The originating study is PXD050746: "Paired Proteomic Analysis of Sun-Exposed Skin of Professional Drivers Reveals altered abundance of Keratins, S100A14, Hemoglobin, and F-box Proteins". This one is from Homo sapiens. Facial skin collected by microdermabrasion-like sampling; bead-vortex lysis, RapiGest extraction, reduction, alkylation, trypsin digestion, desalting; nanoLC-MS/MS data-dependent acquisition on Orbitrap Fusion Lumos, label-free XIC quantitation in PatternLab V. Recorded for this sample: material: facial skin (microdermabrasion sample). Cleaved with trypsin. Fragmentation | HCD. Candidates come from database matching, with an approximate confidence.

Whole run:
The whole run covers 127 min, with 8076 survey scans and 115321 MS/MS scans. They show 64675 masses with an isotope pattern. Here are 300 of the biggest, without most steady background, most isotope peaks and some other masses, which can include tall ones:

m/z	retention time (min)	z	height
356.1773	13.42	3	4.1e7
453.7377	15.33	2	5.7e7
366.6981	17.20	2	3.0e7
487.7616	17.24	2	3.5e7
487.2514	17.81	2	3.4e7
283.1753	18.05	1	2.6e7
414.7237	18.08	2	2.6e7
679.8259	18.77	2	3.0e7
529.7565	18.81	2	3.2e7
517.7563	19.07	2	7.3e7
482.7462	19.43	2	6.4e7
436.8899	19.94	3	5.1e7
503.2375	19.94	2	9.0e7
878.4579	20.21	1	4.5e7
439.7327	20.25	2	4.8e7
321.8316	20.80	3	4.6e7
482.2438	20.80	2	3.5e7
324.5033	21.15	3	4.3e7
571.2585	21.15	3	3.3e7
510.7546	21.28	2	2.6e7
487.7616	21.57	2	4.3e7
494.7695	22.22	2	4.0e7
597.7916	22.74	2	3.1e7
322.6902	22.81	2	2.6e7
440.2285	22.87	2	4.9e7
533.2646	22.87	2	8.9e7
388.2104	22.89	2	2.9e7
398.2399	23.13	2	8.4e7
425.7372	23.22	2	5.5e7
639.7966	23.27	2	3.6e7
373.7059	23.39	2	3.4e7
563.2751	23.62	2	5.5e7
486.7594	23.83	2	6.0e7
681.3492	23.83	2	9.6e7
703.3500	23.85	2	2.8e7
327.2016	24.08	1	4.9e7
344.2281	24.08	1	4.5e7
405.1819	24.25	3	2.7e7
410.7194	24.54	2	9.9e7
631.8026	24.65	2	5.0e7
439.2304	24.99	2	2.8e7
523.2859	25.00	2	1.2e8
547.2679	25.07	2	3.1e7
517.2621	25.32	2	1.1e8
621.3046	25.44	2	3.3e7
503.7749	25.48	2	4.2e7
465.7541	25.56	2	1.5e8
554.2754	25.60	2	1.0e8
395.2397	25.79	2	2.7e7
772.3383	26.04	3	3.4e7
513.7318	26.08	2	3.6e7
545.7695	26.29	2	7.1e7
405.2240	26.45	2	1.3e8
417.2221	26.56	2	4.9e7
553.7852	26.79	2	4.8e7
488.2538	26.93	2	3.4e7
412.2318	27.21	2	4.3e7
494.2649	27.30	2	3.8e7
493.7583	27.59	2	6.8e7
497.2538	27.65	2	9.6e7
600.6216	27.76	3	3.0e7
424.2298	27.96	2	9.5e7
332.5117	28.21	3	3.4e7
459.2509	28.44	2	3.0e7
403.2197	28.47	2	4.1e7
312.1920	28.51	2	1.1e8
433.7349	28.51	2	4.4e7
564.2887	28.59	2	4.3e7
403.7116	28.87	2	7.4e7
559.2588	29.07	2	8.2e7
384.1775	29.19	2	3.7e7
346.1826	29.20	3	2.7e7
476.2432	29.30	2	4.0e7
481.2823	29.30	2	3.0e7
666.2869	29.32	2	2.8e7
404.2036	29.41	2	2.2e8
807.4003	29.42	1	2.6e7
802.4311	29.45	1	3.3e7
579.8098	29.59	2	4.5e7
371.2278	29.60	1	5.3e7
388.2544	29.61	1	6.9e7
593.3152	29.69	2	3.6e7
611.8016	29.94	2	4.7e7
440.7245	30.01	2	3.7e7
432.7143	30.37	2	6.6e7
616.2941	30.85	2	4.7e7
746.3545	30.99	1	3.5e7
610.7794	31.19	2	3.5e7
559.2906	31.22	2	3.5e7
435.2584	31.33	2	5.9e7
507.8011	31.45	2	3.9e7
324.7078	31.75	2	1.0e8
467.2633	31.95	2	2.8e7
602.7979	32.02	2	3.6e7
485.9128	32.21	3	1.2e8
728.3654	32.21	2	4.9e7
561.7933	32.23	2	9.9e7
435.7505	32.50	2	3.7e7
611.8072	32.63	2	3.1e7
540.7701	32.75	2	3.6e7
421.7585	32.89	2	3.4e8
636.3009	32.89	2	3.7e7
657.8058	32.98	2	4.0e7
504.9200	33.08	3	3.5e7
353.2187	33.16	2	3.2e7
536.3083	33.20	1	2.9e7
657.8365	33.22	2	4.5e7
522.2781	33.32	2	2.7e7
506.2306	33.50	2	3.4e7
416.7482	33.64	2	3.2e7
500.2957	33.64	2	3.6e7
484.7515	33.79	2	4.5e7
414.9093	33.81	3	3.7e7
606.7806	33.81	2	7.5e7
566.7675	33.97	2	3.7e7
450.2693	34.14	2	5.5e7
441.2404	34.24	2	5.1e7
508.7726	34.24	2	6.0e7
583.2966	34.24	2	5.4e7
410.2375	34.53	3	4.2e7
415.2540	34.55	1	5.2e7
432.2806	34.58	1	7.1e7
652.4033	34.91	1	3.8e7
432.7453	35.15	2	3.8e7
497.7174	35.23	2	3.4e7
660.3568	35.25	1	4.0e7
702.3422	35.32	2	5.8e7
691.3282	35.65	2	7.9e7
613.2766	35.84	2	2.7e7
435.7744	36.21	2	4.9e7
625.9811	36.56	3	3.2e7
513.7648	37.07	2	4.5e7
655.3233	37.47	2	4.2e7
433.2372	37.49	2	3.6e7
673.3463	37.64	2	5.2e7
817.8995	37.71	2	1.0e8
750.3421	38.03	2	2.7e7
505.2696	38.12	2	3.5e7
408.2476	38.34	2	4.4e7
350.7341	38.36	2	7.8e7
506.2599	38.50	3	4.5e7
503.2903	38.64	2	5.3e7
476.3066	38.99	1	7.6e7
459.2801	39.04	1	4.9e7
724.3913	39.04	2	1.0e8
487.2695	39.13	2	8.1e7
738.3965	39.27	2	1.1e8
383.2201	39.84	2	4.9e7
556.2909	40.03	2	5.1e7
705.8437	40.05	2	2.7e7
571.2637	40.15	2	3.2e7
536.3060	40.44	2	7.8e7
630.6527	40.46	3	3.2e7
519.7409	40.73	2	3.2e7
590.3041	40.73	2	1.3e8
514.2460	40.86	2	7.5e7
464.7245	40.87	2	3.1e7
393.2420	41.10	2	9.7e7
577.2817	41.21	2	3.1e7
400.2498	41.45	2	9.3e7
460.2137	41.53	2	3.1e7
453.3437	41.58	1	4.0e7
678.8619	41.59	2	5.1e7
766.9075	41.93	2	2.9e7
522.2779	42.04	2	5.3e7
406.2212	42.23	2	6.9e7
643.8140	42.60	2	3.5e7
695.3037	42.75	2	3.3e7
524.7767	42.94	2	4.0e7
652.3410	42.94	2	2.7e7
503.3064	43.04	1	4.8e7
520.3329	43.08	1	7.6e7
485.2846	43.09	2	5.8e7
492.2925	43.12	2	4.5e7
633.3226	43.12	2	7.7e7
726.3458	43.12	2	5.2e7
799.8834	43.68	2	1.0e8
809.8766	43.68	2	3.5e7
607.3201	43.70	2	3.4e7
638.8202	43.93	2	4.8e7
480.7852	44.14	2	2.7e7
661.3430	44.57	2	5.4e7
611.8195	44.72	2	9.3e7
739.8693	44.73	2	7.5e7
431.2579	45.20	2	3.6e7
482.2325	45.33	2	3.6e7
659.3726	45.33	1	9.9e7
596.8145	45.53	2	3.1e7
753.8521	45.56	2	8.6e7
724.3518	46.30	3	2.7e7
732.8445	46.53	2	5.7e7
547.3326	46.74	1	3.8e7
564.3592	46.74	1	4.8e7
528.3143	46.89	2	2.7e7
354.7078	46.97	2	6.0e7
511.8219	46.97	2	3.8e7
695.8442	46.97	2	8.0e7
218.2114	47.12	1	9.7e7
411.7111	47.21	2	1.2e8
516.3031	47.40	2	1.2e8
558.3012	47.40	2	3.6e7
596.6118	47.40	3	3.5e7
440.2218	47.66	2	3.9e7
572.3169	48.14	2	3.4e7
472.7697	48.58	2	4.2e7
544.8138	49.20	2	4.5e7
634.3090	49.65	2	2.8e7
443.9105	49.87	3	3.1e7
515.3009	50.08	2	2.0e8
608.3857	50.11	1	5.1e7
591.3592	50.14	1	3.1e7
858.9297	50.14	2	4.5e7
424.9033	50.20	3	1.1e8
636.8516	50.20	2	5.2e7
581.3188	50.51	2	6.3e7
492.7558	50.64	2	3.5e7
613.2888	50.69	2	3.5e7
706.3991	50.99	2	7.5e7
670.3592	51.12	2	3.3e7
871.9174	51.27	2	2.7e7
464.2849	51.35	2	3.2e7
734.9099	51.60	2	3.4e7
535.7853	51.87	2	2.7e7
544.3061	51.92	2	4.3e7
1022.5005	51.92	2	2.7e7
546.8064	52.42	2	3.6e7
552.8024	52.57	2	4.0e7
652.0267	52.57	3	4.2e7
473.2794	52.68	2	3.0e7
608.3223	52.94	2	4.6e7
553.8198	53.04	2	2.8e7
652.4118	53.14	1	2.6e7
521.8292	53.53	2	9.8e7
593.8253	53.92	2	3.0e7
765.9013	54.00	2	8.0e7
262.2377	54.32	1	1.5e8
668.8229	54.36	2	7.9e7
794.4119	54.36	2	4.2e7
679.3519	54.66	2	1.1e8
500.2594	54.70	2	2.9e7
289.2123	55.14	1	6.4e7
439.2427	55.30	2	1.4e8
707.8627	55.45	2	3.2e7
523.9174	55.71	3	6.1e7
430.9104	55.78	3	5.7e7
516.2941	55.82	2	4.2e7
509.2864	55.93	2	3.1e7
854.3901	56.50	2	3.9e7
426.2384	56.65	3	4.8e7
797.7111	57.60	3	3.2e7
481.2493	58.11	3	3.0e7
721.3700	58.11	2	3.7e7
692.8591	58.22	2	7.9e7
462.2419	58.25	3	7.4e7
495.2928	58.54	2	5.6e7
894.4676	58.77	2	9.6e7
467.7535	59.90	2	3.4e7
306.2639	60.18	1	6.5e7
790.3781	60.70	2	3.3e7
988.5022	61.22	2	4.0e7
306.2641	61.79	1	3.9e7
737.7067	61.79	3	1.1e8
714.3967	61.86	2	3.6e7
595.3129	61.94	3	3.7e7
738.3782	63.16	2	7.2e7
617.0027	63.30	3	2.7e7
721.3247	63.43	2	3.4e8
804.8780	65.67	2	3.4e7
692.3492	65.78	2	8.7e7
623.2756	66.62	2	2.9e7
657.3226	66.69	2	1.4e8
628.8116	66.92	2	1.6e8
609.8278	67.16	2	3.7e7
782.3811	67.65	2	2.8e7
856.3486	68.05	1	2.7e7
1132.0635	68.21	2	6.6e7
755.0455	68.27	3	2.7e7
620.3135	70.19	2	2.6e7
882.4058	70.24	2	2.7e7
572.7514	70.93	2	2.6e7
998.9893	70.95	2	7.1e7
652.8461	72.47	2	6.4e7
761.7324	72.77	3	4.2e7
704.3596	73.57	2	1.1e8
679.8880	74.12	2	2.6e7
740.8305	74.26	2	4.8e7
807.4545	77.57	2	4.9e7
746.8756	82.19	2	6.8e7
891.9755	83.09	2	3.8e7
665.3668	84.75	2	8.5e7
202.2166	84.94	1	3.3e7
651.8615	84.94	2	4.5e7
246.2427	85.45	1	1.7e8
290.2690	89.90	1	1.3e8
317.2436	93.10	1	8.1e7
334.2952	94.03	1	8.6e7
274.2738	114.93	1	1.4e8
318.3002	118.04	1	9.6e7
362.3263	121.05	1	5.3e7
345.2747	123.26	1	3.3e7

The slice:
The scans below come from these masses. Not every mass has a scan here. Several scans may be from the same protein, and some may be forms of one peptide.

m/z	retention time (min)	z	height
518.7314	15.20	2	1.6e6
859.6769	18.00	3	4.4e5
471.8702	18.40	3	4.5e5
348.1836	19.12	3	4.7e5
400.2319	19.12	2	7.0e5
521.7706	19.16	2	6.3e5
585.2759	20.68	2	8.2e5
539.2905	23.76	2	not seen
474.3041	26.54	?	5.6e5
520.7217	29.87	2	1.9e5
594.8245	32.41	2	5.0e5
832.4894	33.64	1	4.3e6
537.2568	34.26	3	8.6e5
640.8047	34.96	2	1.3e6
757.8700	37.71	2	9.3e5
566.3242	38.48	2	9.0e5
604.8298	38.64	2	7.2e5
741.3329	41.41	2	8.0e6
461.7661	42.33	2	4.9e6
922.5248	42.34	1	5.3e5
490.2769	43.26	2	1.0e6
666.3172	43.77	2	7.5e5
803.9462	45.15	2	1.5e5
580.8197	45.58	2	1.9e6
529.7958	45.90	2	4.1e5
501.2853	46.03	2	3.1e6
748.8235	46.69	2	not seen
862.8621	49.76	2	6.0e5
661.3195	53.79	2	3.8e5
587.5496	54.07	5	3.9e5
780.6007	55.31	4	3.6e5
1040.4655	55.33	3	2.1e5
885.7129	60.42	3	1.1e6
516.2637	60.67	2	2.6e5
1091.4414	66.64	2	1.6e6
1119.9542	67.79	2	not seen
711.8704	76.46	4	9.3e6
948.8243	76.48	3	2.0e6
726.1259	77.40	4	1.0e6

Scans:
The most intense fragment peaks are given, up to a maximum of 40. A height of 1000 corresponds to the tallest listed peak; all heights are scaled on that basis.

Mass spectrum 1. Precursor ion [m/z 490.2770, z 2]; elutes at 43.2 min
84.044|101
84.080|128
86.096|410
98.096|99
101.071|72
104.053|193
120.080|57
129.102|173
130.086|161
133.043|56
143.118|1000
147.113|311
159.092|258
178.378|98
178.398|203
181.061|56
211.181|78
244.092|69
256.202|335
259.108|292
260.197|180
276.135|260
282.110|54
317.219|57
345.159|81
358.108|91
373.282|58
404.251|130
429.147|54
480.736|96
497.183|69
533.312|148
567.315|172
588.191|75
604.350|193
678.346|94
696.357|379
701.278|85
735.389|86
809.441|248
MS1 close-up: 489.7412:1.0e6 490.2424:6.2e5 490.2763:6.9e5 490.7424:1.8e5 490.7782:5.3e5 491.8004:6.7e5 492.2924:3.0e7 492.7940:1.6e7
Candidate sequences:
1. (cam)-LLEYSGLK | 0.85
2. something unlisted | 0.15
Marked peaks: 147.113 [y1 +K], 260.197 [y2 +L], 317.219 [y3 +G], 404.251 [y4 +S], 567.315 [y5 +Y], 696.357 [y6 +E], 809.441 [y7 +L], 129.102 [y1-H2O], 130.086 [y1-NH3], 678.346 [y6-H2O], 143.118 [a1], 256.202 [a2], 84.044 [imm(E-H2O)], 84.080 [imm(K-NH3)], 86.096 [imm(L/I)]

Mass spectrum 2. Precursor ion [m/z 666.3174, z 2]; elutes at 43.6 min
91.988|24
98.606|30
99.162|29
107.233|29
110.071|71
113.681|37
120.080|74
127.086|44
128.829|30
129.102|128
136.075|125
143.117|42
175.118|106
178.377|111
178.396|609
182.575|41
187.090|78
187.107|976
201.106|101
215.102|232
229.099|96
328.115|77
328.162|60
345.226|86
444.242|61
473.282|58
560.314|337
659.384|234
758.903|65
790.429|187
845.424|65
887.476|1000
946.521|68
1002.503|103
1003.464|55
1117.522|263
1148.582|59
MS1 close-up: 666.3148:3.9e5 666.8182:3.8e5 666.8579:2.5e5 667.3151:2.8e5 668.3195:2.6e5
Candidate sequences:
1. DVDDPMVSQGLR | 0.99
Marked peaks: 175.118 [y1 +R], 345.226 [y3 +GL], 473.282 [y4 +Q], 560.314 [y5 +S], 659.384 [y6 +V], 790.429 [y7 +M], 887.476 [y8 +P], 444.242 [y8²⁺], 1002.503 [y9 +D], 1117.522 [y10 +D], 215.102 [b2 +DV], 187.107 [a2], 201.106 [PM-CO internal], 229.099 [PM internal], 328.115 [DDP internal]

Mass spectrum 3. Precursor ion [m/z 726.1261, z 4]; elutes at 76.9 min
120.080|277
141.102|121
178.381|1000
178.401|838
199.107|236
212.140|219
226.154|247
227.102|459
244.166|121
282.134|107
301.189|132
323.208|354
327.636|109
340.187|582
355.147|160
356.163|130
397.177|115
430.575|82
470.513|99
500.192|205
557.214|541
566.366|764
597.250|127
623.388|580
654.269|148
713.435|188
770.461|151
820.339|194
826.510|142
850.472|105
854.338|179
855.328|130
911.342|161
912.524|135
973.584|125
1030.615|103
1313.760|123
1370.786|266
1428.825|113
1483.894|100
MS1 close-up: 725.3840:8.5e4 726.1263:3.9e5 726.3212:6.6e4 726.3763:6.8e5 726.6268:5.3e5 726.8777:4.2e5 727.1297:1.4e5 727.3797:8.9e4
Candidate sequences:
1. (cam)-THTC(cam)PPC(cam)PAPELLGGPSVFLFPPKPK | 0.35
2. something unlisted | 0.65
Marked peaks: 244.166 [y2 +PK], 566.366 [y5 +PPK], 713.435 [y6 +F], 826.510 [y7 +L], 973.584 [y8 +F], 1313.760 [y12], 1370.786 [y13 +G], 397.177 [b3 +(cam)-THT], 557.214 [b4 +C(cam)], 654.269 [b5 +P], 327.636 [b5²⁺], 911.342 [b7 +PC(cam)], 226.154 [y2-H2O], 323.208 [PPK internal], 340.187 [PEL internal], 120.080 [imm(F)]

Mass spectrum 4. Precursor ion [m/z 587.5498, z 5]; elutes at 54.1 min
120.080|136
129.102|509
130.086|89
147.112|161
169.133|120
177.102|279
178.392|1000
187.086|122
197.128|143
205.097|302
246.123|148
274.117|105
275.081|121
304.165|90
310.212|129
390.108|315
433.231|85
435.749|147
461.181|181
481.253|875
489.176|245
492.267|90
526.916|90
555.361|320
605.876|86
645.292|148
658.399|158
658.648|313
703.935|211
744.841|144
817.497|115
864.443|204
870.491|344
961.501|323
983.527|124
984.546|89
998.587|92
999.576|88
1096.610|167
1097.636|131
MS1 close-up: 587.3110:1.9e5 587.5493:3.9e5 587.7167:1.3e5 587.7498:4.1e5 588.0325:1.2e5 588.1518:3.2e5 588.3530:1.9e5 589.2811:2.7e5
Candidate sequences:
1. GFVPQKGRSDTLIKPVLVKPEGVLVEK | 0.90
Marked peaks: 147.112 [y1 +K], 998.587 [y9], 605.876 [y11²⁺ +LV], 703.935 [y13²⁺ +PV], 526.916 [y24⁵⁺], 205.097 [b2 +GF], 304.165 [b3 +V], 870.491 [b8], 435.749 [b8²⁺], 129.102 [y1-H2O], 130.086 [y1-NH3], 187.086 [b2-H2O], 177.102 [a2], 310.212 [PVL internal], 120.080 [imm(F)]

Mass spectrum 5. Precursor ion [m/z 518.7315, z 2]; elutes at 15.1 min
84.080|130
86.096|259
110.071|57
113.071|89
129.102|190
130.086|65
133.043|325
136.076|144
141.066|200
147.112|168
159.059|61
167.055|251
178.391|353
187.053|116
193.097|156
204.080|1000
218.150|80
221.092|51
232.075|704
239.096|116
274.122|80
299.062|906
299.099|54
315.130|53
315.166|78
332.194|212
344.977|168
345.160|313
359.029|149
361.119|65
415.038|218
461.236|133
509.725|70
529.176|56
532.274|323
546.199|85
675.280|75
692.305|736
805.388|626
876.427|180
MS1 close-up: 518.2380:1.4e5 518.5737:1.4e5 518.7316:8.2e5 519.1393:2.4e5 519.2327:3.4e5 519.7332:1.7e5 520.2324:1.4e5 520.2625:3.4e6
Candidate sequences:
1. C(cam)ALC(cam)AENAK | 0.99
Marked peaks: 147.112 [y1 +K], 218.150 [y2 +A], 332.194 [y3 +N], 461.236 [y4 +E], 532.274 [y5 +A], 692.305 [y6 +C(cam)], 805.388 [y7 +L], 876.427 [y8 +A], 232.075 [b2 +C(cam)A], 345.160 [b3 +L], 129.102 [y1-H2O], 130.086 [y1-NH3], 315.166 [y3-NH3], 675.280 [y6-NH3], 133.043 [a1], 204.080 [a2], 509.725 [parent-H2O²⁺], 274.122 [LC(cam) internal], 315.130 [AEN internal], 361.119 [C(cam)AE internal], 84.080 [imm(K-NH3)], 86.096 [imm(L/I)]

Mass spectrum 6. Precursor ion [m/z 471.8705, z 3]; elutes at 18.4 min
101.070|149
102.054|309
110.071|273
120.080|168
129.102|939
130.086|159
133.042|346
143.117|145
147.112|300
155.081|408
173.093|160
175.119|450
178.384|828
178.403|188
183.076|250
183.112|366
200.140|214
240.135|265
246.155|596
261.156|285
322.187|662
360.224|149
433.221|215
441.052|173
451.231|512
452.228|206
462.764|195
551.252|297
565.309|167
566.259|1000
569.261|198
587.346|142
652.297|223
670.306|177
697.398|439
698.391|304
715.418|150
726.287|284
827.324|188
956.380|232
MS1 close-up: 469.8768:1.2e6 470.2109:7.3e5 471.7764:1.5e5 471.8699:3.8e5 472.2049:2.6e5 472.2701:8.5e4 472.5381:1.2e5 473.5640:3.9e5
Candidate sequences:
1. EAEKETC(cam)DEFR | 0.99
Marked peaks: 175.119 [y1 +R], 322.187 [y2 +F], 451.231 [y3 +E], 566.259 [y4 +D], 726.287 [y5 +C(cam)], 827.324 [y6 +T], 956.380 [y7 +E], 433.221 [y3-H2O], 183.076 [b2-H2O], 569.261 [b5-H2O], 670.306 [b6-H2O], 102.054 [a1], 173.093 [a2], 120.080 [imm(F)], 133.042 [imm(C(cam))]

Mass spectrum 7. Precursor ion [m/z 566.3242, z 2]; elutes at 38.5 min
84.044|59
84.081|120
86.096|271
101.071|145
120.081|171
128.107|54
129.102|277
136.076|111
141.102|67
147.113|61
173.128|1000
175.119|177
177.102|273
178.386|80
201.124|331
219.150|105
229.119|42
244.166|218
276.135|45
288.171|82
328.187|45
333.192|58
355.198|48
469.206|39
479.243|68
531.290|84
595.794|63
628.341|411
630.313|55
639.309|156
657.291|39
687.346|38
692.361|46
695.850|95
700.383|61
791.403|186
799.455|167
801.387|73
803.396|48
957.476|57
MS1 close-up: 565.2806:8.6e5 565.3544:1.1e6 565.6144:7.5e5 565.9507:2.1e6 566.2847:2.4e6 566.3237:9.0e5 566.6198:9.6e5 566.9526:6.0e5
Candidate sequences:
1. (cam)-FKVEVVEPK | 0.55
2. FK(cam)VEVVEPK | 0.10
3. something unlisted | 0.35
Localization is not certain.
Marked peaks, assuming the first: 147.113 [y1 +K], 244.166 [y2 +P], 700.383 [y6], 799.455 [y7 +V], 333.192 [b2 +(cam)-FK], 129.102 [y1-H2O], 355.198 [y3-H2O], 177.102 [a1], 84.044 [imm(E-H2O)], 84.081 [imm(K-NH3)], 120.081 [imm(F)]

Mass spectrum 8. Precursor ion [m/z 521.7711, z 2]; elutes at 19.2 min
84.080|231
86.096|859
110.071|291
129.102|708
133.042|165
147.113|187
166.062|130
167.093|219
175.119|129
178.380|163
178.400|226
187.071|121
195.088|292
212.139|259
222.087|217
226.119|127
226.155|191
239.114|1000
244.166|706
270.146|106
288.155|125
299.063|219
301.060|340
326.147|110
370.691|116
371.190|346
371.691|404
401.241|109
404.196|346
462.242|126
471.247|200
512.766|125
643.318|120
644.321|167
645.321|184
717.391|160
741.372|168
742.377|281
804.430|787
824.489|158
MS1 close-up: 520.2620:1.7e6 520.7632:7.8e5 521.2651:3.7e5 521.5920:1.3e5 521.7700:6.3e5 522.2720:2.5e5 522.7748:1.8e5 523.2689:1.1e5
Candidate sequences:
1. THSSLLC(cam)PK | 0.99
Marked peaks: 147.113 [y1 +K], 244.166 [y2 +P], 404.196 [y3 +C(cam)], 717.391 [y6 +SLL], 804.430 [y7 +S], 471.247 [y8²⁺ +H], 239.114 [b2 +TH], 326.147 [b3 +S], 129.102 [y1-H2O], 226.155 [y2-H2O], 462.242 [y8-H2O²⁺], 512.766 [parent-H2O²⁺], 270.146 [SSL-H2O internal], 288.155 [SSL internal], 401.241 [SSLL internal], 84.080 [imm(K-NH3)], 86.096 [imm(L/I)], 110.071 [imm(H)], 133.042 [imm(C(cam))]

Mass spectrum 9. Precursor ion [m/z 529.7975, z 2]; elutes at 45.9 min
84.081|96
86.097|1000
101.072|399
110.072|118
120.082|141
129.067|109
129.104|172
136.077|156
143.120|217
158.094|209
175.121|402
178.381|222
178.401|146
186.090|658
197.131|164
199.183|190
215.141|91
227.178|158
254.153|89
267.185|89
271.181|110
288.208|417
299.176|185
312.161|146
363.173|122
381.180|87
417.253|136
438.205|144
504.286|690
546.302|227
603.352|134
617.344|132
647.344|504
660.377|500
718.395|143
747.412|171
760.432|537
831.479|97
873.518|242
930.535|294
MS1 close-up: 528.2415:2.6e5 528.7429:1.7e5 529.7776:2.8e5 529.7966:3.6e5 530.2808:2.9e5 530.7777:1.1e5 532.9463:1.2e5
Candidate sequences:
1. (cam)-AGLLTEEIR | 0.90
Marked peaks: 175.121 [y1 +R], 288.208 [y2 +I], 417.253 [y3 +E], 546.302 [y4 +E], 647.344 [y5 +T], 760.432 [y6 +L], 873.518 [y7 +L], 930.535 [y8 +G], 129.067 [b1 +(cam)-A], 186.090 [b2 +G], 299.176 [b3 +L], 101.072 [a1], 158.094 [a2], 271.181 [a3], 197.131 [LT-H2O internal], 199.183 [LL-CO internal], 215.141 [LT internal], 227.178 [LL internal], 86.097 [imm(L/I)]

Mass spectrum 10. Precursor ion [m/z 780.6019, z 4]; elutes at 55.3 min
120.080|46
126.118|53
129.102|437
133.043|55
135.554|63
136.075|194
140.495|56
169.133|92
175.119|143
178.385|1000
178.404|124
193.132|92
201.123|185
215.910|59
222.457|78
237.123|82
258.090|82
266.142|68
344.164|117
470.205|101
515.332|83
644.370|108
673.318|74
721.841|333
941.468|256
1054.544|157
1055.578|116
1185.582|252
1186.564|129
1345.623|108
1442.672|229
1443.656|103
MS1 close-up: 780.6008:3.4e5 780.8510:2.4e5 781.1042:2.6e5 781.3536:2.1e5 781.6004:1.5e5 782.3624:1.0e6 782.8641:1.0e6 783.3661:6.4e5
Candidate sequences:
1. DLKPVC(cam)GDDGQTYNNPC(cam)MLC(cam)HENLIR | 0.90
Marked peaks: 175.119 [y1 +R], 515.332 [y4 +NLI], 644.370 [y5 +E], 941.468 [y7 +C(cam)H], 1054.544 [y8 +L], 1185.582 [y9 +M], 1345.623 [y10 +C(cam)], 673.318 [y10²⁺], 1442.672 [y11 +P], 721.841 [y11²⁺], 201.123 [a2], 258.090 [PC(cam) internal], 133.043 [imm(C(cam))], 136.075 [imm(Y)]

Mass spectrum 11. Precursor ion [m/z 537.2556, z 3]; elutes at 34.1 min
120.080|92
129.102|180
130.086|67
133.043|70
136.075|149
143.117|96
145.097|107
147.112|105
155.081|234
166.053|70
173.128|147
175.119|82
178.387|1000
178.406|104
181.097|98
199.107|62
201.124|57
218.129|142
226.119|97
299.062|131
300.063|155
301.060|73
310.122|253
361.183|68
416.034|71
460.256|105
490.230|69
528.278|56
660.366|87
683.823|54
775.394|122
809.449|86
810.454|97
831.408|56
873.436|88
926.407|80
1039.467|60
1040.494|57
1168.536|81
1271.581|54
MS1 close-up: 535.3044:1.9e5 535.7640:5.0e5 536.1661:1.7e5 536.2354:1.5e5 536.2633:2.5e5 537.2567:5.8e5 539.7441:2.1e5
Candidate sequences:
1. ATAPTELNC(cam)DDFKK | 0.90
Marked peaks: 147.112 [y1 +K], 926.407 [y7], 1168.536 [y9 +EL], 683.823 [y11²⁺ +PT], 129.102 [y1-H2O], 130.086 [y1-NH3], 155.081 [b2-H2O], 226.119 [b3-H2O], 145.097 [a2], 120.080 [imm(F)], 133.043 [imm(C(cam))]

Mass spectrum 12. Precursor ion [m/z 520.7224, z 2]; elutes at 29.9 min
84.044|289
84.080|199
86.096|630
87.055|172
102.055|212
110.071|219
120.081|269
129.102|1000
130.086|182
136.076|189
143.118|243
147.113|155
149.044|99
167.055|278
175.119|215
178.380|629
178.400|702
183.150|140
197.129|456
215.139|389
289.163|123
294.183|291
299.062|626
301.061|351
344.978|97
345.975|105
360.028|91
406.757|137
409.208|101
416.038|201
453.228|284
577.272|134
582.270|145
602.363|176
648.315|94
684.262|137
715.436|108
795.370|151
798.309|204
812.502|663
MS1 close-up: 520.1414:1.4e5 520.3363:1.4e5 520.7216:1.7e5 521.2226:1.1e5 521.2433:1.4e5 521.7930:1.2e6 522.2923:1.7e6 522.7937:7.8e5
Candidate sequences:
1. ELNC(cam)DDFK | 0.90
Marked peaks: 147.113 [y1 +K], 294.183 [y2 +F], 409.208 [y3 +D], 684.262 [y5 +C(cam)D], 798.309 [y6 +N], 129.102 [y1-H2O], 130.086 [y1-NH3], 102.055 [a1], 215.139 [a2], 84.044 [imm(E-H2O)], 84.080 [imm(K-NH3)], 86.096 [imm(L/I)], 87.055 [imm(N)], 120.081 [imm(F)]

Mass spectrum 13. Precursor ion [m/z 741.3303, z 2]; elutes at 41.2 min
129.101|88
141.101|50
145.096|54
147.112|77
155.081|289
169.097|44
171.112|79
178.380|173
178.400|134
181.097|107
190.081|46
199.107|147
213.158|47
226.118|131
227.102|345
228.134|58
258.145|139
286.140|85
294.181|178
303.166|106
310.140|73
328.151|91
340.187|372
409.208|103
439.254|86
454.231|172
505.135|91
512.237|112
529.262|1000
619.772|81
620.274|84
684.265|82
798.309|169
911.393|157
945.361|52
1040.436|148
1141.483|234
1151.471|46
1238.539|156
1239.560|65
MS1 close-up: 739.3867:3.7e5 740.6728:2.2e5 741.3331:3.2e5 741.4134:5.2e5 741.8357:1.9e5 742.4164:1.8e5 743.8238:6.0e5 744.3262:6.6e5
Compared with scan 11, this peptide measures about 128.10 Da lighter. The peaks in common include scan 11's y1. Moved by the same mass, divided by the ion's charge: that scan's y7 to 798.309 (y6 here), y9 to 1040.436 (y8 here), y11²⁺ to 619.772 (y10²⁺ here).
Candidate sequences:
1. ATAPTELNC(cam)DDFK | 0.99
Marked peaks: 147.112 [y1 +K], 294.181 [y2 +F], 409.208 [y3 +D], 684.265 [y5 +C(cam)D], 798.309 [y6 +N], 911.393 [y7 +L], 1040.436 [y8 +E], 1141.483 [y9 +T], 1238.539 [y10 +P], 619.772 [y10²⁺], 129.101 [y1-H2O], 155.081 [b2-H2O], 226.118 [b3-H2O], 145.096 [a2], 310.140 [PTE-H2O internal], 328.151 [PTE internal], 505.135 [NC(cam)DD internal], 620.274 [y10²⁺ 13C]

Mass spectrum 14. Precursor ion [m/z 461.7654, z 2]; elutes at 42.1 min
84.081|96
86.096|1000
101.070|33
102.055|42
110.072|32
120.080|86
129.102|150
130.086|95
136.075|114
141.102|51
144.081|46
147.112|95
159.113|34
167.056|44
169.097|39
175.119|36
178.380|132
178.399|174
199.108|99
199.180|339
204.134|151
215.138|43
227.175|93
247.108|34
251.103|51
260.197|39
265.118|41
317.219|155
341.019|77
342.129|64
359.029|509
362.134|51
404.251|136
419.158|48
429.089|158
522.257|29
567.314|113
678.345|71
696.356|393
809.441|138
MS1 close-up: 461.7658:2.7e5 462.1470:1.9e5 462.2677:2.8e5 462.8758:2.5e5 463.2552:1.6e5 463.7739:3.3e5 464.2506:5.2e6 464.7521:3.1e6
Compared with scan 1, this peptide measures about 57.02 Da lighter. Recurring here: scan 1's y1, y2, y3, y4, y5, y6 and y7.
Candidate sequences:
1. LLEYSGLK | 0.99
Marked peaks: 147.112 [y1 +K], 260.197 [y2 +L], 317.219 [y3 +G], 404.251 [y4 +S], 567.314 [y5 +Y], 696.356 [y6 +E], 809.441 [y7 +L], 227.175 [b2 +LL], 129.102 [y1-H2O], 130.086 [y1-NH3], 678.345 [y6-H2O], 199.180 [a2], 251.103 [YS internal], 84.081 [imm(K-NH3)], 86.096 [imm(L/I)], 102.055 [imm(E)], 136.075 [imm(Y)]

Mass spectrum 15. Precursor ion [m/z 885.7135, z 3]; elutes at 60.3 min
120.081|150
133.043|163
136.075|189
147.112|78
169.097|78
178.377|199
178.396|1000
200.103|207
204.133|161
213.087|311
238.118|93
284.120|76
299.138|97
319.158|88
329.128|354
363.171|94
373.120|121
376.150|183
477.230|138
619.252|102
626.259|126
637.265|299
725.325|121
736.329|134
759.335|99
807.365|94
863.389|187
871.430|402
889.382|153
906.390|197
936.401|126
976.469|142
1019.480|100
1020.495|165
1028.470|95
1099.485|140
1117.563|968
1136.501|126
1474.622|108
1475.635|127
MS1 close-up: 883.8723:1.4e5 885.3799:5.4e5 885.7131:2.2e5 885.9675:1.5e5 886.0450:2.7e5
Candidate sequences:
1. KGERDGDFIC(cam)PDYYEAVC(cam)GTDGK picked at isotope +3 | 0.90
Marked peaks: 147.112 [y1 +K], 204.133 [y2 +G], 319.158 [y3 +D], 477.230 [y5 +GT], 637.265 [y6 +C(cam)], 736.329 [y7 +V], 807.365 [y8 +A], 936.401 [y9 +E], 1099.485 [y10 +Y], 1474.622 [y13 +PDY], 619.252 [y6-H2O], 169.097 [b2-NH3], 373.120 [C(cam)PD internal], 376.150 [PDY internal], 120.081 [imm(F)], 133.043 [imm(C(cam))], 136.075 [imm(Y)], 1475.635 [y13 13C]

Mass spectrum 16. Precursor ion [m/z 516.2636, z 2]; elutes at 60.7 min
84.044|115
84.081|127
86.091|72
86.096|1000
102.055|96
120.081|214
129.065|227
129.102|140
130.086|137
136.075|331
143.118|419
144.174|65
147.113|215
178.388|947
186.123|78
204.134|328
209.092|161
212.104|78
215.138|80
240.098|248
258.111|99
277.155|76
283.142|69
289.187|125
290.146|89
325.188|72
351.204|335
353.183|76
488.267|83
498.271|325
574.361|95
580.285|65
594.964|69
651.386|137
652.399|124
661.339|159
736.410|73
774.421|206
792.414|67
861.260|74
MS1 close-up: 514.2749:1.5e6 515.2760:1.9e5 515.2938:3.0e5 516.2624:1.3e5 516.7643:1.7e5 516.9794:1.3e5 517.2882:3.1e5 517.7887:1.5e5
Candidate sequences:
1. EQLYFFGK | 0.99
Marked peaks: 147.113 [y1 +K], 204.134 [y2 +G], 351.204 [y3 +F], 498.271 [y4 +F], 661.339 [y5 +Y], 774.421 [y6 +L], 258.111 [b2 +EQ], 129.102 [y1-H2O], 130.086 [y1-NH3], 186.123 [y2-H2O], 240.098 [b2-H2O], 353.183 [b3-H2O], 102.055 [a1], 277.155 [LY internal], 84.044 [imm(E-H2O)], 84.081 [imm(K-NH3)], 86.096 [imm(L/I)], 120.081 [imm(F)], 136.075 [imm(Y)]

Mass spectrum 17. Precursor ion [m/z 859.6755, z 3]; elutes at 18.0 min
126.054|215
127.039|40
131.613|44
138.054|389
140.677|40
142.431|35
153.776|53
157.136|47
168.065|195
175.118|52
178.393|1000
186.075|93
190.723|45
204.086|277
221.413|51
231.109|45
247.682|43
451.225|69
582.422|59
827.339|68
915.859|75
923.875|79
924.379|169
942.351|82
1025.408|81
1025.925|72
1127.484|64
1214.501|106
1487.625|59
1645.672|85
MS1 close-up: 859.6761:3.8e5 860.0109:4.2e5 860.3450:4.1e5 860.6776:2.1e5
Candidate sequences:
1. SN(HexNAc2Hex2)GTGSESGKDTC(cam)DEFR | 0.90
Marked peaks: 175.118 [y1 +R], 451.225 [y3 +EF], 827.339 [y6 +TC(cam)D], 942.351 [y7 +D], 1127.484 [y9 +GK], 1214.501 [y10 +S], 1487.625 [y13 +GSE], 1645.672 [y15 +GT], 231.109 [a3], 138.054 [HexNAc fragment oxonium], 168.065 [HexNAc-2H2O oxonium], 186.075 [HexNAc-H2O oxonium], 204.086 [HexNAc oxonium], 923.875 [Y0²⁺], 1025.408 [Y1²⁺], 924.379 [Y0²⁺ 13C]

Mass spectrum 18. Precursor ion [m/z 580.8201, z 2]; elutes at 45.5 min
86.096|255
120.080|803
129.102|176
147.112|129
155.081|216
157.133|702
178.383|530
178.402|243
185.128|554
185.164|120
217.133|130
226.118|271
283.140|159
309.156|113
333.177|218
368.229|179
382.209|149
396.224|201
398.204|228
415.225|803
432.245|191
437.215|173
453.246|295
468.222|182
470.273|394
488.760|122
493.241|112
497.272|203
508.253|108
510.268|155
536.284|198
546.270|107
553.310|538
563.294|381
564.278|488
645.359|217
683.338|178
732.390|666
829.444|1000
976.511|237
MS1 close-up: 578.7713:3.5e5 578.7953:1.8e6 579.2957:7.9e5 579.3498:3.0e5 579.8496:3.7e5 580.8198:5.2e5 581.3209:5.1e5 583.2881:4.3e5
Candidate sequences:
1. AIFPSGGVVADK | 0.99
Marked peaks: 147.112 [y1 +K], 333.177 [y3 +AD], 432.245 [y4 +V], 645.359 [y7 +GGV], 732.390 [y8 +S], 829.444 [y9 +P], 415.225 [y9²⁺], 976.511 [y10 +F], 488.760 [y10²⁺], 185.128 [b2 +AI], 129.102 [y1-H2O], 157.133 [a2], 398.204 [PSGGV internal], 497.272 [PSGGVV internal], 86.096 [imm(L/I)], 120.080 [imm(F)]

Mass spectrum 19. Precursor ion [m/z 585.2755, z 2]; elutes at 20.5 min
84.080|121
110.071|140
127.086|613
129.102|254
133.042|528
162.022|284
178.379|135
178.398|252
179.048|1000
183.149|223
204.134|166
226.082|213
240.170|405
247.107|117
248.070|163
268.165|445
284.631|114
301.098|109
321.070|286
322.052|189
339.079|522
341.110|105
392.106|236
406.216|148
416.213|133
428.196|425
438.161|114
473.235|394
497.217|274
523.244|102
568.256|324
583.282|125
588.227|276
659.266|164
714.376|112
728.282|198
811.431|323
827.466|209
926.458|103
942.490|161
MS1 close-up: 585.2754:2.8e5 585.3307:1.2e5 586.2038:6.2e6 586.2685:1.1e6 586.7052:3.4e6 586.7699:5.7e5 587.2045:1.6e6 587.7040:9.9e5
Candidate sequences:
1. ENDPIQGPDGK | 0.99
Marked peaks: 204.134 [y2 +GK], 416.213 [y4 +PD], 473.235 [y5 +G], 714.376 [y7 +IQ], 811.431 [y8 +P], 406.216 [y8²⁺], 926.458 [y9 +D], 129.102 [y1-H2O], 583.282 [y6-H2O], 226.082 [b2-H2O], 341.110 [b3-H2O], 438.161 [b4-H2O], 84.080 [imm(K-NH3)]

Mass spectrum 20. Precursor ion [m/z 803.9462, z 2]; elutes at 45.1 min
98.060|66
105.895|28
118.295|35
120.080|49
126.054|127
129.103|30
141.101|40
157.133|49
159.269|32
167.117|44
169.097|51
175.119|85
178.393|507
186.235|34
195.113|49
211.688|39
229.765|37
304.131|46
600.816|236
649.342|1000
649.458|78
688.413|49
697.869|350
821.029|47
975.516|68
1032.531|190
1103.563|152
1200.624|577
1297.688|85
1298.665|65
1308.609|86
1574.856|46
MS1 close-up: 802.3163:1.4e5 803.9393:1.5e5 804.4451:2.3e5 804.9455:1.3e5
Candidate sequences:
1. LVPPPAGGTEEVATIR | 0.90
Marked peaks: 175.119 [y1 +R], 975.516 [y9], 1032.531 [y10 +G], 1103.563 [y11 +A], 1200.624 [y12 +P], 600.816 [y12²⁺], 1297.688 [y13 +P], 649.342 [y13²⁺], 697.869 [y14²⁺ +P], 141.101 [PA-CO internal], 167.117 [PP-CO internal], 169.097 [PA internal], 195.113 [PP internal]

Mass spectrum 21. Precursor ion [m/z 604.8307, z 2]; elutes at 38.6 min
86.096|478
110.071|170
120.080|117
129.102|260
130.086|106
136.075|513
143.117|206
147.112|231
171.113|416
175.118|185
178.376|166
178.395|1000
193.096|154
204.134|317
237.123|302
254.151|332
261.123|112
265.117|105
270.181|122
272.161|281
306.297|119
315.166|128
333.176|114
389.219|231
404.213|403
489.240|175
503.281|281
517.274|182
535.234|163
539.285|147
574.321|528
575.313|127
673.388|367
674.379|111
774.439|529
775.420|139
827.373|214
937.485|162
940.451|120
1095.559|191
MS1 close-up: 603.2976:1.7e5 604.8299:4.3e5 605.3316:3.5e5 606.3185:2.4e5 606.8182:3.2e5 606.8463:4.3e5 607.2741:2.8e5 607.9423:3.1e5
Candidate sequences:
1. LGTYTVAVAEGK | 0.99
Marked peaks: 147.112 [y1 +K], 204.134 [y2 +G], 333.176 [y3 +E], 404.213 [y4 +A], 503.281 [y5 +V], 574.321 [y6 +A], 673.388 [y7 +V], 774.439 [y8 +T], 1095.559 [y11 +GTY], 171.113 [b2 +LG], 272.161 [b3 +T], 129.102 [y1-H2O], 130.086 [y1-NH3], 315.166 [y3-H2O], 539.285 [y11-H2O²⁺], 254.151 [b3-H2O], 143.117 [a2], 237.123 [TY-CO internal], 265.117 [TY internal], 270.181 [VAV internal], 86.096 [imm(L/I)], 136.075 [imm(Y)]

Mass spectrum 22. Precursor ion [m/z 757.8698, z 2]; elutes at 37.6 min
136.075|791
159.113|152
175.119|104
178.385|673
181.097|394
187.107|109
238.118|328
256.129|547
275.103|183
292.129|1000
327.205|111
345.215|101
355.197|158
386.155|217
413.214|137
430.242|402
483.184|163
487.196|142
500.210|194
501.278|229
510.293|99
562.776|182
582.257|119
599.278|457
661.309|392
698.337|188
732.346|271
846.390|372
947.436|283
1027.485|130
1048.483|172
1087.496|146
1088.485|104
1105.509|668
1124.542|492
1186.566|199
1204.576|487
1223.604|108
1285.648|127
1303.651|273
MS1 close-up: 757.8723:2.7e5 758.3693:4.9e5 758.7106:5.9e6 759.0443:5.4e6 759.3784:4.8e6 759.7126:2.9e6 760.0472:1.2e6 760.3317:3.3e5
Candidate sequences:
1. YQVPC(cam)QTQTYVK | 0.90
Marked peaks: 510.293 [y4], 1027.485 [y8], 1124.542 [y9 +P], 562.776 [y9²⁺], 1223.604 [y10 +V], 292.129 [b2 +YQ], 275.103 [b2-NH3], 1088.485 [b9-H2O], 487.196 [PC(cam)QT internal], 136.075 [imm(Y)]
Likely also present: VSSVPSNSNVVVGTTNAC(cam)APSAR, 3+, precursor 758.71. Ions: 175.119 [y1], 187.107 [b2], 430.242 [y4], 501.278 [y5], 661.309 [y6], 732.346 [y7], 846.390 [y8], 947.436 [y9], 1048.483 [y10], 1105.509 [y11], 1204.576 [y12], 1303.651 [y13]

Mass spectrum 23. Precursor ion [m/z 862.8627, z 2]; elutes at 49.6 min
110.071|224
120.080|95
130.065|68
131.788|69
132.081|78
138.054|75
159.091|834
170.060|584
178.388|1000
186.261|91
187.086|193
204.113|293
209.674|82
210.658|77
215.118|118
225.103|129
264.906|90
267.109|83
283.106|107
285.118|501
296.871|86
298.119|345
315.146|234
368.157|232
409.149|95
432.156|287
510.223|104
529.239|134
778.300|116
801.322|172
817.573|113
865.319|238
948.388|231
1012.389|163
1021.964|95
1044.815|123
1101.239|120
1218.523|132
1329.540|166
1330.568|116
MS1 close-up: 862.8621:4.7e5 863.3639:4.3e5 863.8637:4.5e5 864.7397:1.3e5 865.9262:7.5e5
Candidate sequences:
1. WQQGNVFSC(cam)SVM(ox)HE | 0.90
Marked peaks: 285.118 [y2 +HE], 432.156 [y3 +M(ox)], 865.319 [y7], 1012.389 [y8 +F], 315.146 [b2 +WQ], 267.109 [y2-H2O], 368.157 [y3-CH4SO], 801.322 [y7-CH4SO], 948.388 [y8-CH4SO], 1218.523 [y11-CH4SO], 298.119 [b2-NH3], 110.071 [imm(H)], 120.080 [imm(F)], 159.091 [imm(W)]

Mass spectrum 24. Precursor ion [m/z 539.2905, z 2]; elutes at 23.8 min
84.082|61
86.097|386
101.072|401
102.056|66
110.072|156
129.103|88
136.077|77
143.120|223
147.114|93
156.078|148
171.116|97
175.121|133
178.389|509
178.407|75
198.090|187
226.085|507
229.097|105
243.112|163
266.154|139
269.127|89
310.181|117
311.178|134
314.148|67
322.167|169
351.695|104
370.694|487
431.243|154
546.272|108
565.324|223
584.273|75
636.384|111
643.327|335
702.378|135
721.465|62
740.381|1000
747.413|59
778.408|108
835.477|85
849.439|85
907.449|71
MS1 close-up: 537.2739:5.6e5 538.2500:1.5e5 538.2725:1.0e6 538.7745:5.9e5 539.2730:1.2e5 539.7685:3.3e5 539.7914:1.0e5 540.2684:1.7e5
Candidate sequences:
1. (cam)-ANAQAAALYK | 0.60
2. something unlisted | 0.40
Marked peaks: 147.114 [y1 +K], 310.181 [y2 +Y], 636.384 [y6], 835.477 [y8 +AQ], 243.112 [b2 +(cam)-AN], 314.148 [b3 +A], 584.273 [b6 +QAA], 129.103 [y1-H2O], 747.413 [y7-NH3], 226.085 [b2-NH3], 101.072 [a1], 84.082 [imm(K-NH3)], 86.097 [imm(L/I)], 136.077 [imm(Y)]

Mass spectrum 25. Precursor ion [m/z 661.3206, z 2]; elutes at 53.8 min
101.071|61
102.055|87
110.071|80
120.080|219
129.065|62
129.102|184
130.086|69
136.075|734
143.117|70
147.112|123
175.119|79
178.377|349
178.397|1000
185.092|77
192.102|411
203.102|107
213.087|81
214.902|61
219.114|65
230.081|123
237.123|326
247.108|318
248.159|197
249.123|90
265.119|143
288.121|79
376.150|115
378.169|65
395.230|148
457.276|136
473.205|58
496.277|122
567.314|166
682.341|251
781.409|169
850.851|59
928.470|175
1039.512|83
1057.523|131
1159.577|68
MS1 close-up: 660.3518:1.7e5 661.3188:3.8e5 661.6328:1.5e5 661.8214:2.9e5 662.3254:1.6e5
Candidate sequences:
1. YTEFVDATFTK | 0.99
Marked peaks: 147.112 [y1 +K], 248.159 [y2 +T], 395.230 [y3 +F], 496.277 [y4 +T], 567.314 [y5 +A], 682.341 [y6 +D], 781.409 [y7 +V], 928.470 [y8 +F], 1057.523 [y9 +E], 265.119 [b2 +YT], 129.102 [y1-H2O], 130.086 [y1-NH3], 1039.512 [y9-H2O], 247.108 [b2-H2O], 376.150 [b3-H2O], 237.123 [a2], 249.123 [TF internal], 288.121 [DAT internal], 102.055 [imm(E)], 120.080 [imm(F)], 136.075 [imm(Y)]

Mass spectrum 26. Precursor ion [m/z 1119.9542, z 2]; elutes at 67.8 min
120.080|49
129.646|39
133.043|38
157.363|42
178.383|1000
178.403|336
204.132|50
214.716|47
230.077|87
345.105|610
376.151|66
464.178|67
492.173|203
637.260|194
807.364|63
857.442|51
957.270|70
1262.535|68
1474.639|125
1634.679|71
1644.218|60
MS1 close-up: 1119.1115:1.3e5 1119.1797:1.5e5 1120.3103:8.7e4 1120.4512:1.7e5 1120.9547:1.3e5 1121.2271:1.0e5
Candidate sequences:
1. (cam)-DGDFIC(cam)PDYYEAVC(cam)GTDGK | 0.70
2. something unlisted | 0.30
Marked peaks: 204.132 [y2 +GK], 637.260 [y6], 807.364 [y8 +AV], 1262.535 [y11 +YYE], 230.077 [b2 +(cam)-DG], 345.105 [b3 +D], 492.173 [b4 +F], 464.178 [a4], 376.151 [PDY internal], 120.080 [imm(F)], 133.043 [imm(C(cam))]

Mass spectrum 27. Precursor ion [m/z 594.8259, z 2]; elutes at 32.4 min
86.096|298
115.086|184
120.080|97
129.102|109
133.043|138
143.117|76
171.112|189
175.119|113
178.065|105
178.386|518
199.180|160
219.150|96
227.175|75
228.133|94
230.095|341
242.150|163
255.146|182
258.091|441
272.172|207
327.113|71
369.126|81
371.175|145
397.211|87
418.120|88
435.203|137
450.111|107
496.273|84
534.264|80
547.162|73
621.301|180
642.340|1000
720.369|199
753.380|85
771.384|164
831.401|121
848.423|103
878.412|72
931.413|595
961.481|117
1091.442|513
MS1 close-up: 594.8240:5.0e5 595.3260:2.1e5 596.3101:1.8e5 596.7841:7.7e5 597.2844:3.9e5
Candidate sequences:
1. LGAVQVSVC(cam)QK | 0.99
Marked peaks: 435.203 [y3 +C(cam)QK], 534.264 [y4 +V], 621.301 [y5 +S], 720.369 [y6 +V], 848.423 [y7 +Q], 171.112 [b2 +LG], 242.150 [b3 +A], 129.102 [y1-H2O], 831.401 [y7-NH3], 143.117 [a2], 228.133 [GAV internal], 86.096 [imm(L/I)], 133.043 [imm(C(cam))]

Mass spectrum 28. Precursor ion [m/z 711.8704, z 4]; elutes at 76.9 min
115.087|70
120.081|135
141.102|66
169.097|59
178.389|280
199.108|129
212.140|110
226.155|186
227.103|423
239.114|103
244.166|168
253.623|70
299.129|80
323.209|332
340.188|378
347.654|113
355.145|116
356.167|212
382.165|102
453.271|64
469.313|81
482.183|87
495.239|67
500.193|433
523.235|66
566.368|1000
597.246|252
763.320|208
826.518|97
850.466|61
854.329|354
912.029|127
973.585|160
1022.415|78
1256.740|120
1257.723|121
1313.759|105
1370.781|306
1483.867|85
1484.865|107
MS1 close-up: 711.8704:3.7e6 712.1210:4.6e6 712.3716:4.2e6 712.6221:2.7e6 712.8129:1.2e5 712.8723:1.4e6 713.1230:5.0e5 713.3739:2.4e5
Candidate sequences:
1. THTC(cam)PPC(cam)PAPELLGGPSVFLFPPKPK | 0.98
Marked peaks: 244.166 [y2 +PK], 469.313 [y4 +PK], 566.368 [y5 +P], 826.518 [y7 +LF], 973.585 [y8 +F], 1256.740 [y11 +PSV], 1313.759 [y12 +G], 1370.781 [y13 +G], 1483.867 [y14 +L], 912.029 [y17²⁺ +PEL], 239.114 [b2 +TH], 500.193 [b4 +TC(cam)], 597.246 [b5 +P], 299.129 [b5²⁺], 347.654 [b6²⁺ +P], 854.329 [b7 +C(cam)], 1022.415 [b9 +PA], 226.155 [y2-H2O], 482.183 [b4-H2O], 141.102 [PA-CO internal], 169.097 [PA internal], 199.108 [PE-CO internal], 227.103 [PE internal], 323.209 [PPK internal], 340.188 [PEL internal], 355.145 [C(cam)PP internal], 453.271 [PELL internal], 523.235 [PPC(cam)PA internal], 120.081 [imm(F)], 1484.865 [y14 13C]

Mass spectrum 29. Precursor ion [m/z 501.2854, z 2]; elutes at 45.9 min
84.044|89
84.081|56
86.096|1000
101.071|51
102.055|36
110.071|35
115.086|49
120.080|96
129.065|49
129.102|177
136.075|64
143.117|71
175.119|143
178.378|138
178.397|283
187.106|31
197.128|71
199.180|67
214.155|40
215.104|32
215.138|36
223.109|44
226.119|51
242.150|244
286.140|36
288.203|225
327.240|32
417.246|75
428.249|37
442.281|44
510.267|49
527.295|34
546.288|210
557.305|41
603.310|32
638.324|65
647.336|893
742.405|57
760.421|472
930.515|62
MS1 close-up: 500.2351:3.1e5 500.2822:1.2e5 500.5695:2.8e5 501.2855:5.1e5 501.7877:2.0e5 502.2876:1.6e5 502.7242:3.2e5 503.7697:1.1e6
Against scan 9, the neutral mass is about 57.02 Da lighter. Recurring here: that scan's y1, y2, y3, y4, y5 and y6. Shifted by that mass: that scan's b2 to 129.065, b3 to 242.150.
Candidate sequences:
1. AGLLTEEIR | 0.99
Marked peaks: 175.119 [y1 +R], 288.203 [y2 +I], 417.246 [y3 +E], 546.288 [y4 +E], 647.336 [y5 +T], 760.421 [y6 +L], 129.065 [b2 +AG], 242.150 [b3 +L], 742.405 [y6-H2O], 428.249 [y7-H2O²⁺], 101.071 [a2], 214.155 [a3], 197.128 [LT-H2O internal], 215.138 [LT internal], 84.044 [imm(E-H2O)], 86.096 [imm(L/I)], 102.055 [imm(E)]

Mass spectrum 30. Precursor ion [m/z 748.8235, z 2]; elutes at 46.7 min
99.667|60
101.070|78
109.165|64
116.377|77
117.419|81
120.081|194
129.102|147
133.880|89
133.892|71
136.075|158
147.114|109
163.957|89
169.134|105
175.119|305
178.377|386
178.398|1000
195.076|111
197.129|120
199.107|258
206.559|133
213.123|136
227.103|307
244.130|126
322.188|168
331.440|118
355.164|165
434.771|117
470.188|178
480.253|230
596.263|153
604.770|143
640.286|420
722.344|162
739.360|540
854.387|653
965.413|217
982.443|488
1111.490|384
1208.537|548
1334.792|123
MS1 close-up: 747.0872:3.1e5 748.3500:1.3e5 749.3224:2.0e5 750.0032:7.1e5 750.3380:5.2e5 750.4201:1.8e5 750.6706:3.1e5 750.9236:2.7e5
Candidate sequences:
1. SSNPEQDVC(cam)SAFR | 0.99
Marked peaks: 175.119 [y1 +R], 322.188 [y2 +F], 480.253 [y4 +SA], 640.286 [y5 +C(cam)], 739.360 [y6 +V], 854.387 [y7 +D], 982.443 [y8 +Q], 1111.490 [y9 +E], 1208.537 [y10 +P], 604.770 [y10²⁺], 965.413 [y8-NH3], 596.263 [y10-NH3²⁺], 199.107 [PE-CO internal], 227.103 [PE internal], 355.164 [PEQ internal], 470.188 [PEQD internal], 101.070 [imm(Q)], 120.081 [imm(F)]

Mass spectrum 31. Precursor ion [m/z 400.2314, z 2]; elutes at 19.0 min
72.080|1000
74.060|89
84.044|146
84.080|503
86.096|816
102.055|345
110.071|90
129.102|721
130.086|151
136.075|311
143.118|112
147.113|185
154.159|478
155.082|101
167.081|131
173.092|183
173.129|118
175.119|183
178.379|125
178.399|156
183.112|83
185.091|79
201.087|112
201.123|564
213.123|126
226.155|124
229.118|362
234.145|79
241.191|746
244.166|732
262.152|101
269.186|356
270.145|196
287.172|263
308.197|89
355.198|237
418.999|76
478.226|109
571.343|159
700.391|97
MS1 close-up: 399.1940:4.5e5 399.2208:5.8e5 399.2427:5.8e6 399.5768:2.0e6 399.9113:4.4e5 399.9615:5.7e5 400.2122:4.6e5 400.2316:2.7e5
Candidate sequences:
1. VEVVEPK | 0.98
Marked peaks: 147.113 [y1 +K], 244.166 [y2 +P], 571.343 [y5 +VVE], 700.391 [y6 +E], 229.118 [b2 +VE], 129.102 [y1-H2O], 130.086 [y1-NH3], 226.155 [y2-H2O], 355.198 [y3-H2O], 201.123 [a2], 72.080 [imm(V)], 84.044 [imm(E-H2O)], 84.080 [imm(K-NH3)], 102.055 [imm(E)]

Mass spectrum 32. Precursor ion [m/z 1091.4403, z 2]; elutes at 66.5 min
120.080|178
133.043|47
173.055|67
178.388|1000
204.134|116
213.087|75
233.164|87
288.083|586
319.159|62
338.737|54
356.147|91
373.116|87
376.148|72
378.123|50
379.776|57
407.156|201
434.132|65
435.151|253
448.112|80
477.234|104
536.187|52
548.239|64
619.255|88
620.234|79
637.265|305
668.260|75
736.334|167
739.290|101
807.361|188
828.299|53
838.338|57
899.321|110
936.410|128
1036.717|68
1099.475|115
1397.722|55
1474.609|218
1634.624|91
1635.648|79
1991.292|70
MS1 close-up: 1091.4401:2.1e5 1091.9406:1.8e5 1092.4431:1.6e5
Candidate sequences:
1. DGDFIC(cam)PDYYEAVC(cam)GTDGK | 0.99
Marked peaks: 204.134 [y2 +GK], 319.159 [y3 +D], 477.234 [y5 +GT], 637.265 [y6 +C(cam)], 736.334 [y7 +V], 807.361 [y8 +A], 936.410 [y9 +E], 1099.475 [y10 +Y], 1474.609 [y13 +PDY], 1634.624 [y14 +C(cam)], 173.055 [b2 +DG], 288.083 [b3 +D], 435.151 [b4 +F], 548.239 [b5 +I], 619.255 [y6-H2O], 620.234 [y6-NH3], 407.156 [a4], 213.087 [PD internal], 373.116 [C(cam)PD internal], 376.148 [PDY internal], 434.132 [C(cam)GTD internal], 668.260 [PDYYE internal], 739.290 [PDYYEA internal], 120.080 [imm(F)], 133.043 [imm(C(cam))]

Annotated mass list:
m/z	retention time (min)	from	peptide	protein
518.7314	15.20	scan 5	C(cam)ALC(cam)AENAK	SPINK5
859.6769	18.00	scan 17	SN(HexNAc2Hex2)GTGSESGKDTC(cam)DEFR	SPINK5
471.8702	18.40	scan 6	EAEKETC(cam)DEFR	SPINK5
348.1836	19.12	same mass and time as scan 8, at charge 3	THSSLLC(cam)PK	A2ML1
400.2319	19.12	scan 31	VEVVEPK	A2ML1
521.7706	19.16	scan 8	THSSLLC(cam)PK	A2ML1
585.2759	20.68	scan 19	ENDPIQGPDGK	SPINK5
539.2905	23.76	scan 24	(cam)-ANAQAAALYK (uncertain)	CAPG, if the peptide is right
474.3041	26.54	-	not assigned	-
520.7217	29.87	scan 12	ELNC(cam)DDFK	SPINK5
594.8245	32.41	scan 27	LGAVQVSVC(cam)QK	A2ML1
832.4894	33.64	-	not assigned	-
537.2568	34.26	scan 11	ATAPTELNC(cam)DDFKK	SPINK5
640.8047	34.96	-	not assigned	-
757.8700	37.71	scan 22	YQVPC(cam)QTQTYVK	KPLCE
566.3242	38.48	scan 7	(cam)-FKVEVVEPK (uncertain)	A2ML1, if the peptide is right
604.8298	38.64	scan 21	LGTYTVAVAEGK	A2ML1
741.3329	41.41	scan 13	ATAPTELNC(cam)DDFK	SPINK5
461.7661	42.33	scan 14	LLEYSGLK	A2ML1
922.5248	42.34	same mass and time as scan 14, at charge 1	LLEYSGLK	A2ML1
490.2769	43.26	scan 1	(cam)-LLEYSGLK	A2ML1
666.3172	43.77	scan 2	DVDDPMVSQGLR	A2ML1
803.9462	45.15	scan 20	LVPPPAGGTEEVATIR	A2ML1
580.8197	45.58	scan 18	AIFPSGGVVADK	A2ML1
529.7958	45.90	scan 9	(cam)-AGLLTEEIR	A2ML1
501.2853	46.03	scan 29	AGLLTEEIR	A2ML1
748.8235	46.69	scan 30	SSNPEQDVC(cam)SAFR	SPINK5
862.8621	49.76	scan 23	WQQGNVFSC(cam)SVM(ox)HE	Immunoglobulin gamma-1 heavy chain (P0DOX5) (or a close relative)
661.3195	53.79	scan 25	YTEFVDATFTK	HEPHL1
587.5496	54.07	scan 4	GFVPQKGRSDTLIKPVLVKPEGVLVEK	A2ML1
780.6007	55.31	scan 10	DLKPVC(cam)GDDGQTYNNPC(cam)MLC(cam)HENLIR	SPINK5
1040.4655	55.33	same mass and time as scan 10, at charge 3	DLKPVC(cam)GDDGQTYNNPC(cam)MLC(cam)HENLIR	SPINK5
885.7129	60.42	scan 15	KGERDGDFIC(cam)PDYYEAVC(cam)GTDGK picked at isotope +3	SPINK5
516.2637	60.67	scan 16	EQLYFFGK	HEPHL1
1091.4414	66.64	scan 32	DGDFIC(cam)PDYYEAVC(cam)GTDGK	SPINK5
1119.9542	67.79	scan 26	(cam)-DGDFIC(cam)PDYYEAVC(cam)GTDGK (uncertain)	SPINK5, if the peptide is right
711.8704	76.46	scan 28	THTC(cam)PPC(cam)PAPELLGGPSVFLFPPKPK	Immunoglobulin gamma-1 heavy chain (P0DOX5) (or a close relative)
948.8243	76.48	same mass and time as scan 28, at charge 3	THTC(cam)PPC(cam)PAPELLGGPSVFLFPPKPK	Immunoglobulin gamma-1 heavy chain (P0DOX5) (or a close relative)
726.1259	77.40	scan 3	(cam)-THTC(cam)PPC(cam)PAPELLGGPSVFLFPPKPK (only a guess)	Immunoglobulin gamma-1 heavy chain (P0DOX5) (or a close relative), if the peptide is right

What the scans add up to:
- Scans 1, 2, 4, 8, 9, 14, 18, 20, 21, 27, 29 and 31: 10 peptides of Alpha-2-macroglobulin-like protein 1 (A2ML1, A8K2U0). These scans cover residues 65-72, 82-97, 193-204, 221-227, 251-261, 538-549, 886-921, 991-999 and 1111-1122 of its 1454 residues. Scan 7 may belong here too.
- Scans 5, 6, 10, 11, 12, 13, 15, 17, 19, 30 and 32: 11 peptides of Serine protease inhibitor Kazal-type 5 (SPINK5, Q9NQ38). These scans cover residues 89-124, 130-138, 153-165, 384-394, 626-636, 762-778 and 1009-1034 of its 1064 residues. Scan 26 may belong here too.
- Scans 16 and 25: 2 peptides of Ferroxidase HEPHL1 (HEPHL1, Q6MZM0). These scans cover residues 433-443 and 1098-1105 of its 1159 residues.
- Scans 23 and 28: 2 peptides of Immunoglobulin gamma-1 heavy chain (P0DOX5). These scans cover residues 225-250 and 419-432 of its 449 residues. Each could also come from a close relative. Scan 3 may belong here too.